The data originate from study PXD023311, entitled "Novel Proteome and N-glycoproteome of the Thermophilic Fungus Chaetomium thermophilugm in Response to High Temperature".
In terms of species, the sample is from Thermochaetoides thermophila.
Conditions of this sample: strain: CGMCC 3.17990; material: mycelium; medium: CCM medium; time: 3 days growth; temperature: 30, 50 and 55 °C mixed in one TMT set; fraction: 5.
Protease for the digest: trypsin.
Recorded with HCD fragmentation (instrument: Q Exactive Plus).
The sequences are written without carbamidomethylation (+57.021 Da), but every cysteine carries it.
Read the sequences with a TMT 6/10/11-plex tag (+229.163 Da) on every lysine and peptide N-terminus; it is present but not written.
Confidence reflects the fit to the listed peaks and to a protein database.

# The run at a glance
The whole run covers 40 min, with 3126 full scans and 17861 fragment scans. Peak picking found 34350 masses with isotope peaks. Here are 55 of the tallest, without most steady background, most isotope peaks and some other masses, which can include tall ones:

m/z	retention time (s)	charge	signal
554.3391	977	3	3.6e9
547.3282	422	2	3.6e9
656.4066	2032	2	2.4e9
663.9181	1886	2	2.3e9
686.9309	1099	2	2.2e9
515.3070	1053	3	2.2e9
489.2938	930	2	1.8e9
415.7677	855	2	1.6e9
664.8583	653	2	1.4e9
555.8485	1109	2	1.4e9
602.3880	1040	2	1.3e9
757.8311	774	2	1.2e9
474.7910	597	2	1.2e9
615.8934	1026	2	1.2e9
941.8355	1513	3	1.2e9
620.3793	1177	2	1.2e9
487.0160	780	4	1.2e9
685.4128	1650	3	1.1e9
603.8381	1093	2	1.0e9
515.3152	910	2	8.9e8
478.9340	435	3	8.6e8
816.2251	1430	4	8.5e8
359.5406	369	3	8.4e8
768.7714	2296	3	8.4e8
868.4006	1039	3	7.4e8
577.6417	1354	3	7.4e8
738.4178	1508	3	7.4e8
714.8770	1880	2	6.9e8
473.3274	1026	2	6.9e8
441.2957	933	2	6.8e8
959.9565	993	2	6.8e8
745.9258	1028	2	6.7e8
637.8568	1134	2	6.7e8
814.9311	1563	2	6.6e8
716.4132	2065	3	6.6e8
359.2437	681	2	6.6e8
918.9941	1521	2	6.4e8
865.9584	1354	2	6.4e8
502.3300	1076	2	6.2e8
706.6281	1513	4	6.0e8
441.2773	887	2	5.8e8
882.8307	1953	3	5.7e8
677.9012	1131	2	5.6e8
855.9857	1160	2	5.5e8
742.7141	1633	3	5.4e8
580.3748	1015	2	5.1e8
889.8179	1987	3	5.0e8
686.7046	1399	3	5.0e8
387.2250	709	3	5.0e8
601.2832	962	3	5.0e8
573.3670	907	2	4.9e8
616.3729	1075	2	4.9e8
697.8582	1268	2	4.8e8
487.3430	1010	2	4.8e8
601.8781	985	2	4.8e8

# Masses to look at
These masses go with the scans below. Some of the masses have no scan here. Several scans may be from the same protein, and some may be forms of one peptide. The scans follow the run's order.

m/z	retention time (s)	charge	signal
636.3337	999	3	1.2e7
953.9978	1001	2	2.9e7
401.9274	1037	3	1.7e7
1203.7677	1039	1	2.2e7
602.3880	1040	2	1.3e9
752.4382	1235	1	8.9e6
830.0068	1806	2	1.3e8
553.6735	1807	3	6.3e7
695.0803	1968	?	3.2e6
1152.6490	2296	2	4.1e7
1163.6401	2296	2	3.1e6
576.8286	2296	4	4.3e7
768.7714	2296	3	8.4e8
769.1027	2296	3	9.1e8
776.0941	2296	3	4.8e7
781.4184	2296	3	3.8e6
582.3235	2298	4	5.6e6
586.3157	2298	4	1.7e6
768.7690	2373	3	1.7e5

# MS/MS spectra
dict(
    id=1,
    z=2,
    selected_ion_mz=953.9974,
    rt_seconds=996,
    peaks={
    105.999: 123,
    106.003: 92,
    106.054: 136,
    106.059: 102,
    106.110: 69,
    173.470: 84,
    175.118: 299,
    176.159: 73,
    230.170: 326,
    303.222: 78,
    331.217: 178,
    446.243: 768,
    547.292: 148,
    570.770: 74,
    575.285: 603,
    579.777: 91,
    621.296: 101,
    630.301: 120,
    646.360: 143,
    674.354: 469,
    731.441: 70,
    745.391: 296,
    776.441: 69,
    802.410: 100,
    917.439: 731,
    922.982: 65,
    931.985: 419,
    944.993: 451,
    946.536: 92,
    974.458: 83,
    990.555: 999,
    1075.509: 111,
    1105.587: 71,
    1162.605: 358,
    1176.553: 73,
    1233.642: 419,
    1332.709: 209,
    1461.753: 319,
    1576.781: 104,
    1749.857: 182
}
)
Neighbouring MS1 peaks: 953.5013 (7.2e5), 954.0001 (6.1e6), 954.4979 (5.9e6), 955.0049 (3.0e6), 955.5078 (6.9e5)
Suggested sequence: TN(+0.98)EVAGDGTTTATVLAR
Confidence in the match: 99%
Source protein: Mitochondrial heat shock protein 60-like protein (CTHT_0006080, G0RYB3, Chaetomium thermophilum)
Interpreted peaks:
175.118,y1
230.170,cleaved tag
303.222,a1
331.217,b1
446.243,b2
547.292,a3
575.285,b3
646.360,a4
674.354,b4
731.441,y7
745.391,b5
802.410,b6
917.439,b7
944.993,precursor-H2O++
974.458,b8
990.555,y10
1075.509,b9
1105.587,y11
1162.605,y12
1176.553,b10
1233.642,y13
1332.709,y14
1461.753,y15
1576.781,y16

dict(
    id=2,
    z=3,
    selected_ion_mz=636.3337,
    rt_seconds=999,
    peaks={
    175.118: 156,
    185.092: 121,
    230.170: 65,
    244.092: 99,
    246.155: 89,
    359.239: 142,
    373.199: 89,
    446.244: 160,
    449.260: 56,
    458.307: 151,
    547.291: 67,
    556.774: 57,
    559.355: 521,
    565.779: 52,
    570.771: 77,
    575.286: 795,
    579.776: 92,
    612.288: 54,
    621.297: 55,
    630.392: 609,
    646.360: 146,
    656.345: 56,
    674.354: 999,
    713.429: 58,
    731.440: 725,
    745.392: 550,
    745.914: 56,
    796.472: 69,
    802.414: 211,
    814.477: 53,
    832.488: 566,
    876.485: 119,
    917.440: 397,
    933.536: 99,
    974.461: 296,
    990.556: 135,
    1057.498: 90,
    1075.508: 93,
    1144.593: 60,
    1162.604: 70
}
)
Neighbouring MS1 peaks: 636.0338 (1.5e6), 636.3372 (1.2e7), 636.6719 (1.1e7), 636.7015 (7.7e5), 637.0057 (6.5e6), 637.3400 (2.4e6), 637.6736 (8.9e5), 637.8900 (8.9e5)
Same neutral mass as scan 1, in a different charge state and at about the same time. Recurring here: scan 1's b6, b7, b8, b9, y1, y7, y10 and y12.
Suggested sequence: TN(+0.98)EVAGDGTTTATVLAR
Confidence in the match: 98%
Source protein: Mitochondrial heat shock protein 60-like protein (CTHT_0006080, G0RYB3, Chaetomium thermophilum)
Interpreted peaks:
175.118,y1
230.170,cleaved tag
244.092,int(AGD)
246.155,y2
359.239,y3
446.244,b2
458.307,y4
547.291,a3
559.355,y5
575.286,b3
630.392,y6
646.360,a4
656.345,b4-H2O
674.354,b4
713.429,y7-H2O
731.440,y7
745.392,b5
802.414,b6
814.477,y8-H2O
832.488,y8
917.440,b7
933.536,y9
974.461,b8
990.556,y10
1057.498,b9-H2O
1075.508,b9
1144.593,y12-H2O
1162.604,y12

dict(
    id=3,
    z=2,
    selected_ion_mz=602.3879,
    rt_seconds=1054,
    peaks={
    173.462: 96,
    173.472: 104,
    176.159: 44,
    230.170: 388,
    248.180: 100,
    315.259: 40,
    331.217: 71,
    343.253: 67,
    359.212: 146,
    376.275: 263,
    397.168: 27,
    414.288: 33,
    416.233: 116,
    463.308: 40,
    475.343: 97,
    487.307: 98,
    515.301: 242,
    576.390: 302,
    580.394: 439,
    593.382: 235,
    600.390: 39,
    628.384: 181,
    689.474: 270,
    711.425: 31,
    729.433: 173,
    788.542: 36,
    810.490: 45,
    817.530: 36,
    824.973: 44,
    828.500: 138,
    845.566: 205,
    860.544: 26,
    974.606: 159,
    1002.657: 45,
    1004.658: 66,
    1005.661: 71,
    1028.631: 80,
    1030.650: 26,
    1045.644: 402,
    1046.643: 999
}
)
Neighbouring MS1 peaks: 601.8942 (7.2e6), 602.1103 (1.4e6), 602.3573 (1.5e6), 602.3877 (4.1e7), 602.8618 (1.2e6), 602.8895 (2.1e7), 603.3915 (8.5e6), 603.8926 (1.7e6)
Suggested sequence: EGVITVK
Confidence in the match: 99%
Source protein: Mitochondrial heat shock protein 60-like protein (CTHT_0006080, G0RYB3, Chaetomium thermophilum)
Interpreted peaks:
230.170,cleaved tag
331.217,a1
359.212,b1
376.275,y1
416.233,b2
475.343,y2
487.307,a3
515.301,b3
576.390,y3
593.382,precursor-H2O++
600.390,a4
628.384,b4
689.474,y4
711.425,b5-H2O
729.433,b5
788.542,y5
810.490,b6-H2O
828.500,b6
845.566,y6

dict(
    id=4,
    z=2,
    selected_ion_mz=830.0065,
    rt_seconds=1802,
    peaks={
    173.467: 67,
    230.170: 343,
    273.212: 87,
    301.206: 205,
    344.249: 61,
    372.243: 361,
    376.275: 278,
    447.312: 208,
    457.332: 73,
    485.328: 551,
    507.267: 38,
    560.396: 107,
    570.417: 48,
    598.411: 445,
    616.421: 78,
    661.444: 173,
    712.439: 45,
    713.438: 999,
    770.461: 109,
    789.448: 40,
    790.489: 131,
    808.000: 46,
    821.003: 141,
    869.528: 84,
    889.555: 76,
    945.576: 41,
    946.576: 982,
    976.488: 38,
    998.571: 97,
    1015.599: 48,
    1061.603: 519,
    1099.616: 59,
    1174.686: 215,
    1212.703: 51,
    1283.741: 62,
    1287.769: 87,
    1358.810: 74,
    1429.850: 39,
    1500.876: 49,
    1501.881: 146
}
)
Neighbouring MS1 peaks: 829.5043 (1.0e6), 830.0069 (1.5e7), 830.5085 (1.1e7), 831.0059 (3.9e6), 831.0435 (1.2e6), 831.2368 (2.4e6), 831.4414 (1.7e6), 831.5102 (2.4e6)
Suggested sequence: AALLN(+0.98)GVETLAK
Confidence in the match: 99%
Source protein: Mitochondrial heat shock protein 60-like protein (CTHT_0006080, G0RYB3, Chaetomium thermophilum)
Interpreted peaks:
230.170,cleaved tag
273.212,a1
301.206,b1
344.249,a2
372.243,b2
376.275,y1
447.312,y2
457.332,a3
485.328,b3
560.396,y3
570.417,a4
598.411,b4
661.444,y4
713.438,b5
770.461,b6
790.489,y5
821.003,precursor-H2O++
869.528,b7
889.555,y6
946.576,y7
998.571,b8
1061.603,y8
1099.616,b9
1174.686,y9
1212.703,b10
1283.741,b11
1287.769,y10
1358.810,y11

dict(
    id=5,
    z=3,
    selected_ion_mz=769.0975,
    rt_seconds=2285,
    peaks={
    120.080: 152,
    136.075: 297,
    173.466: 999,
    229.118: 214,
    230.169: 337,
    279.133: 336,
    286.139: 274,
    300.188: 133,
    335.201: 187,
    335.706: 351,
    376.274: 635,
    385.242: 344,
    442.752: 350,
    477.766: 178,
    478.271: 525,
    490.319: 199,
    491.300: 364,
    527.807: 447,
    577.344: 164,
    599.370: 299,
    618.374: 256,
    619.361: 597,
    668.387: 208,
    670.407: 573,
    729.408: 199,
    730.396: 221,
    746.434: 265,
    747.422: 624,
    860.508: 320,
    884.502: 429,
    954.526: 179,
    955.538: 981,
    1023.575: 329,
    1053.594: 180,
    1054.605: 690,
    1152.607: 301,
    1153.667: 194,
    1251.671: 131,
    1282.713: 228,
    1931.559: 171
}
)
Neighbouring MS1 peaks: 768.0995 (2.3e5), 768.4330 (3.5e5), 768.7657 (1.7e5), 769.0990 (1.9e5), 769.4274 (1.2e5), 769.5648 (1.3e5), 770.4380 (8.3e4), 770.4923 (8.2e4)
Suggested sequence: GIQAAVDAVVEYLQQN(+0.98)K
Confidence in the match: 90%
Runners-up: GIQAAVDAVVEYLQQ(+0.98)NK (confidence 10%)
The peaks do not settle the modification site.
Source protein: Mitochondrial heat shock protein 60-like protein (CTHT_0006080, G0RYB3, Chaetomium thermophilum)
Interpreted peaks under the best match:
136.075,immonium Y
229.118,int(VE)
230.169,cleaved tag
286.139,int(AVD)
376.274,y1
491.300,y2
599.370,b4
619.361,y3
670.407,b5
729.408,y4-H2O
730.396,y4-NH3
747.422,y4
860.508,y5
884.502,b7
955.538,b8
1023.575,y6
1054.605,b9
1152.607,y7
1153.667,b10
1251.671,y8
1282.713,b11

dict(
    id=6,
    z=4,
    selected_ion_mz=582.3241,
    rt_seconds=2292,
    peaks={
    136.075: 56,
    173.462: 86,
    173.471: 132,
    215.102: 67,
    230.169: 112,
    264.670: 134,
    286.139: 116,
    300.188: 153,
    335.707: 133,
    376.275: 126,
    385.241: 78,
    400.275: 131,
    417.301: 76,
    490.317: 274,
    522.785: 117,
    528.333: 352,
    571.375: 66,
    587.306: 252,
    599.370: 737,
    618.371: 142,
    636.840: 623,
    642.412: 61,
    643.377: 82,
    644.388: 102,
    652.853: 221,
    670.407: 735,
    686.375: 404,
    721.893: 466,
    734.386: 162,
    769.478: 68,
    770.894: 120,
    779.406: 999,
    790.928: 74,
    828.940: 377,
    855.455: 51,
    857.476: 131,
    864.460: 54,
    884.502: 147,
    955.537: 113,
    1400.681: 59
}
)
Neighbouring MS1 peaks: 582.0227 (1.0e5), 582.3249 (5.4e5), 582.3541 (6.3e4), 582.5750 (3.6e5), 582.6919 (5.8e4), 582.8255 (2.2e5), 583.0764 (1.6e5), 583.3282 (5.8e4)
Relative to scan 5, the neutral mass is about 21.00 Da heavier. The peaks in common include scan 5's b4, b5, b7, b8 and y1.
Suggested sequence: GIQAAVDAVVEYLQQNK + a sodium ion in place of a proton (+21.982 Da) (site open)
Confidence in the match: 90%
Source protein: Mitochondrial heat shock protein 60-like protein (CTHT_0006080, G0RYB3, Chaetomium thermophilum)
Interpreted peaks:
136.075,immonium Y
215.102,int(VD)
230.169,cleaved tag
286.139,int(AVD)
376.275,y1
400.275,b2
490.317,y2
528.333,b3
571.375,a4
587.306,y7++
599.370,b4
618.371,y3
636.840,y8++
642.412,a5
670.407,b5
686.375,y9++
721.893,y10++
769.478,b6
770.894,y11-NH3++
779.406,y11++
828.940,y12++
855.455,y13-H2O++
864.460,y13++
884.502,b7
955.537,b8

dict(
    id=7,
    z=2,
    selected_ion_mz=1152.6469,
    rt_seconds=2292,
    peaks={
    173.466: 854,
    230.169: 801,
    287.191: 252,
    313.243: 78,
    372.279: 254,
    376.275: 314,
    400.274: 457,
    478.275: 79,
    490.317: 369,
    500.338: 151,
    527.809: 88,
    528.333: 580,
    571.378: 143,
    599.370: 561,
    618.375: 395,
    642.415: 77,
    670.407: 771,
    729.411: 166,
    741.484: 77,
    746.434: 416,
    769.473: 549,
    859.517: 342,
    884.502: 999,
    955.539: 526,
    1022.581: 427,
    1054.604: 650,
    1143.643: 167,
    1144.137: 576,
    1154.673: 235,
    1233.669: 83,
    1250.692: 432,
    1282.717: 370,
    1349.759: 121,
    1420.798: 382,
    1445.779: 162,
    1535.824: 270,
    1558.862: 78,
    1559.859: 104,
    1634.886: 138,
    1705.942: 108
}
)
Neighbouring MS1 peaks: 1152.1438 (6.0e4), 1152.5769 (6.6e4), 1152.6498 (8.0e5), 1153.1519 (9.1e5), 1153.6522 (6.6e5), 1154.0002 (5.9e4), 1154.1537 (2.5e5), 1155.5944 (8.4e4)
Relative to scan 5, the neutral mass is about 0.99 Da lighter. Recurring here: scan 5's b4, b5, b7, b8, b9, b11 and y1. Shifted by that mass: that scan's y2 to 490.317, y3 to 618.375, y4 to 746.434, y5 to 859.517, y6 to 1022.581.
Suggested sequence: GIQAAVDAVVEYLQQNK
Confidence in the match: 99%
Source protein: Mitochondrial heat shock protein 60-like protein (CTHT_0006080, G0RYB3, Chaetomium thermophilum)
Interpreted peaks:
230.169,cleaved tag
287.191,b1
372.279,a2
376.275,y1
400.274,b2
490.317,y2
500.338,a3
528.333,b3
571.378,a4
599.370,b4
618.375,y3
642.415,a5
670.407,b5
729.411,y4-NH3
741.484,a6
746.434,y4
769.473,b6
859.517,y5
884.502,b7
955.539,b8
1022.581,y6
1054.604,b9
1143.643,precursor-H2O++
1144.137,precursor-NH3++
1233.669,y8-NH3
1250.692,y8
1282.717,b11
1349.759,y9
1420.798,y10
1445.779,b12
1535.824,y11
1558.862,b13
1559.859,b13 13C
1634.886,y12
1705.942,y13

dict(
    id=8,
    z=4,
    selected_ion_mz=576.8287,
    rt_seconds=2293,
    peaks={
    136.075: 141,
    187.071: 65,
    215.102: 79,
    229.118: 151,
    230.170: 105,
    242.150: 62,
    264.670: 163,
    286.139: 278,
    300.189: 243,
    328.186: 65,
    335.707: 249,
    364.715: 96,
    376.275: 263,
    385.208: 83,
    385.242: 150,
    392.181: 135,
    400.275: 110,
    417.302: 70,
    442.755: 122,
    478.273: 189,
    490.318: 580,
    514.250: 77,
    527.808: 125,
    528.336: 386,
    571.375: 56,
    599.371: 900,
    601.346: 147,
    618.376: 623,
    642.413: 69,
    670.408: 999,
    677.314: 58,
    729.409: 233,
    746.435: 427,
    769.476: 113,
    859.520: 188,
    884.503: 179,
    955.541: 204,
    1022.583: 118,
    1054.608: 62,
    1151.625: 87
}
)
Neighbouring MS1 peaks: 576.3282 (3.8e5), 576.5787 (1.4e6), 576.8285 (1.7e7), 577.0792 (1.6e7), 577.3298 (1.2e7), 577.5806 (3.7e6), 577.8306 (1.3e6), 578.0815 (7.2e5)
Same neutral mass as scan 7, at another charge and at about the same time. The peaks in common include scan 7's b8, b9, y1, y2, y3, y4, y5 and y6.
Suggested sequence: GIQAAVDAVVEYLQQNK
Confidence in the match: 99%
Source protein: Mitochondrial heat shock protein 60-like protein (CTHT_0006080, G0RYB3, Chaetomium thermophilum)
Interpreted peaks:
136.075,immonium Y
187.071,int(DA)
215.102,int(VD)
229.118,int(VE)
230.170,cleaved tag
242.150,int(IQ)
286.139,int(AVD)
328.186,int(VVE)
376.275,y1
385.208,int(VDAV)
392.181,int(VEY)
400.275,b2
490.318,y2
528.336,b3
571.375,a4
599.371,b4
601.346,y3-NH3
618.376,y3
642.413,a5
670.408,b5
729.409,y4-NH3
746.435,y4
769.476,b6
859.520,y5
884.503,b7
955.541,b8
1022.583,y6
1054.608,b9
1151.625,y7

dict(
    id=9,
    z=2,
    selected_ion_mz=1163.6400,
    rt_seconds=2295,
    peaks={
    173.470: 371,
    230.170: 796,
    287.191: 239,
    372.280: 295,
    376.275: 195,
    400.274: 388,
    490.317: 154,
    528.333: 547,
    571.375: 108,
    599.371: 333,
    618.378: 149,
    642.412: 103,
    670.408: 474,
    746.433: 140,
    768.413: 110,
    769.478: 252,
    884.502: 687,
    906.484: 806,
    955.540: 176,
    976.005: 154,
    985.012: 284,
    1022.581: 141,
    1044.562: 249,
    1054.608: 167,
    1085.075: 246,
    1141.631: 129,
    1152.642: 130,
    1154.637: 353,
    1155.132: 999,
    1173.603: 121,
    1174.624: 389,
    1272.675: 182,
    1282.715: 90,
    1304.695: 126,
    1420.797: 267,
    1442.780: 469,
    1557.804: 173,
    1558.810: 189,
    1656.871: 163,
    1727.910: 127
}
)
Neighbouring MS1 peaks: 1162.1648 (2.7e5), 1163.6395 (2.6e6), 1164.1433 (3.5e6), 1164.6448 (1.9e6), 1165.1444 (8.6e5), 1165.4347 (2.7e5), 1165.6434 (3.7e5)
Same neutral mass as scan 6, in a different charge state and at about the same time. The peaks in common include scan 6's b4, b5, b6, b7, b8, y1, y2 and y3.
Suggested sequence: GIQAAVDAVVEYLQQNK with a sodium ion in place of a proton (+21.982 Da) (unlocalised)
Confidence in the match: 90%
Source protein: Mitochondrial heat shock protein 60-like protein (CTHT_0006080, G0RYB3, Chaetomium thermophilum)
Interpreted peaks:
230.170,cleaved tag
287.191,b1
372.280,a2
376.275,y1
400.274,b2
490.317,y2
528.333,b3
571.375,a4
599.371,b4
618.378,y3
642.412,a5
670.408,b5
746.433,y4
769.478,b6
884.502,b7
955.540,b8
1022.581,y6
1054.608,b9
1154.637,precursor-H2O++
1155.132,precursor-NH3++
1173.603,y7
1272.675,y8
1304.695,b11
1442.780,y10
1557.804,y11
1558.810,y11 13C
1656.871,y12
1727.910,y13

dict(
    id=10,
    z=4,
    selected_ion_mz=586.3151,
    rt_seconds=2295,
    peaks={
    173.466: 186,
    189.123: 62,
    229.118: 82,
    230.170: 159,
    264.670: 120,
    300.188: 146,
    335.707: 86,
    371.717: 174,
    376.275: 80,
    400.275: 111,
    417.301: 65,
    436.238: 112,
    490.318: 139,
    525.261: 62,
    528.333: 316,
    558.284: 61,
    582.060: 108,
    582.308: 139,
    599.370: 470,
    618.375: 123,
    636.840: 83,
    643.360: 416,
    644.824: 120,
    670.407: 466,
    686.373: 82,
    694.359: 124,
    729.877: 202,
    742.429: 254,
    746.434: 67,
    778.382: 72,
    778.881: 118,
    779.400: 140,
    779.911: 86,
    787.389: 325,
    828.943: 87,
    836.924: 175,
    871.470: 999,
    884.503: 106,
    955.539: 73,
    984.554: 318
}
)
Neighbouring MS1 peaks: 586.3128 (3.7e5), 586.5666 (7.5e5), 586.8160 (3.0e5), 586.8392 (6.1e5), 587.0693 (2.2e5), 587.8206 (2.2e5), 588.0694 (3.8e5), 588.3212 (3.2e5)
Against scan 8, the neutral mass is about 37.95 Da heavier. Recurring here: scan 8's b4, b5, b7, b8, y1, y2, y3 and y4.
Suggested sequence: GIQAAVDAVVEYLQQNK, carrying a calcium ion in place of two protons (+37.947 Da) at an undetermined site
Confidence in the match: 90%
Source protein: Mitochondrial heat shock protein 60-like protein (CTHT_0006080, G0RYB3, Chaetomium thermophilum)
Interpreted peaks:
230.170,cleaved tag
376.275,y1
400.275,b2
490.318,y2
528.333,b3
582.060,precursor-NH3++++
582.308,precursor-NH3++++ 13C
599.370,b4
618.375,y3
644.824,y8++
670.407,b5
694.359,y9++
729.877,y10++
746.434,y4
778.382,y11-H2O++
778.881,y11-NH3++
787.389,y11++
836.924,y12++
884.503,b7
955.539,b8

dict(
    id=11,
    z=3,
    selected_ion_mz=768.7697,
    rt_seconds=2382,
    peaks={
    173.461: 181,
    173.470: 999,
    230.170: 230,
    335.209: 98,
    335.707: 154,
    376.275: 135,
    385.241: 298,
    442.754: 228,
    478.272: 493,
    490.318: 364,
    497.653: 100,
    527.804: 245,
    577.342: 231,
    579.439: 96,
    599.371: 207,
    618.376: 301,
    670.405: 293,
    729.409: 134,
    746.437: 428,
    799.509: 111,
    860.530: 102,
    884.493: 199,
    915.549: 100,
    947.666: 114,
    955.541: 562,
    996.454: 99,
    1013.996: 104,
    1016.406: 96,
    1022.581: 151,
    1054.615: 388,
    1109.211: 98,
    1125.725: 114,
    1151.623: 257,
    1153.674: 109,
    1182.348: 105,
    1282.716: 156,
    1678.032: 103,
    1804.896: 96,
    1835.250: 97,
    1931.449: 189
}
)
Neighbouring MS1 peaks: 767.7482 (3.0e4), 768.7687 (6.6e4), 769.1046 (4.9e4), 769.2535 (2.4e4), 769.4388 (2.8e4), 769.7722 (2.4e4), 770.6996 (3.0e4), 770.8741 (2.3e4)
Same neutral mass as scan 8, in a different charge state. Recurring here: that scan's b8, b9, y1, y2, y3, y4, y6 and y7.
Suggested sequence: GIQAAVDAVVEYLQQNK
Confidence in the match: 99%
Source protein: Mitochondrial heat shock protein 60-like protein (CTHT_0006080, G0RYB3, Chaetomium thermophilum)
Interpreted peaks:
230.170,cleaved tag
376.275,y1
490.318,y2
599.371,b4
618.376,y3
670.405,b5
729.409,y4-NH3
746.437,y4
955.541,b8
1022.581,y6
1054.615,b9
1151.623,y7
1153.674,b10
1282.716,b11

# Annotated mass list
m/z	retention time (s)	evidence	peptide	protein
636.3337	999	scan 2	TN(+0.98)EVAGDGTTTATVLAR	Mitochondrial heat shock protein 60-like protein (G0RYB3)
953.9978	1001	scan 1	TN(+0.98)EVAGDGTTTATVLAR	Mitochondrial heat shock protein 60-like protein (G0RYB3)
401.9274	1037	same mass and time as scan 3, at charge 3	EGVITVK	Mitochondrial heat shock protein 60-like protein (G0RYB3)
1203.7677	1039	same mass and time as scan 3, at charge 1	EGVITVK	Mitochondrial heat shock protein 60-like protein (G0RYB3)
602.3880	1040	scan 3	EGVITVK	Mitochondrial heat shock protein 60-like protein (G0RYB3)
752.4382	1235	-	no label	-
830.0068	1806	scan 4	AALLN(+0.98)GVETLAK	Mitochondrial heat shock protein 60-like protein (G0RYB3)
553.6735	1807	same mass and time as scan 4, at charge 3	AALLN(+0.98)GVETLAK	Mitochondrial heat shock protein 60-like protein (G0RYB3)
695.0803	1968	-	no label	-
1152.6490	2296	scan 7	GIQAAVDAVVEYLQQNK	Mitochondrial heat shock protein 60-like protein (G0RYB3)
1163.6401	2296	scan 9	GIQAAVDAVVEYLQQNK with a sodium ion in place of a proton (+21.982 Da) (unlocalised)	Mitochondrial heat shock protein 60-like protein (G0RYB3)
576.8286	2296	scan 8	GIQAAVDAVVEYLQQNK	Mitochondrial heat shock protein 60-like protein (G0RYB3)
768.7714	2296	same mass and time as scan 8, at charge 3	GIQAAVDAVVEYLQQNK	Mitochondrial heat shock protein 60-like protein (G0RYB3)
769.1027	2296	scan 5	GIQAAVDAVVEYLQQN(+0.98)K (site uncertain)	Mitochondrial heat shock protein 60-like protein (G0RYB3)
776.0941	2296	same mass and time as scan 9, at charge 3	GIQAAVDAVVEYLQQNK with a sodium ion in place of a proton (+21.982 Da) (unlocalised)	Mitochondrial heat shock protein 60-like protein (G0RYB3)
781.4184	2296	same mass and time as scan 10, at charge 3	GIQAAVDAVVEYLQQNK with a calcium ion in place of two protons (+37.947 Da); the site is not settled	Mitochondrial heat shock protein 60-like protein (G0RYB3)
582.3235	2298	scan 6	GIQAAVDAVVEYLQQNK plus a sodium ion in place of a proton (+21.982 Da), site not determined	Mitochondrial heat shock protein 60-like protein (G0RYB3)
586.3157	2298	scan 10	GIQAAVDAVVEYLQQNK plus a calcium ion in place of two protons (+37.947 Da), site not determined	Mitochondrial heat shock protein 60-like protein (G0RYB3)
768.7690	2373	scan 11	GIQAAVDAVVEYLQQNK	Mitochondrial heat shock protein 60-like protein (G0RYB3)

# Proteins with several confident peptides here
- Scans 1, 2, 3, 4, 5, 6, 7, 8, 9, 10 and 11: 4 peptides of Mitochondrial heat shock protein 60-like protein (CTHT_0006080, G0RYB3, Chaetomium thermophilum). These scans cover residues 40-51, 107-123, 145-161 and 198-204 of its 575 residues.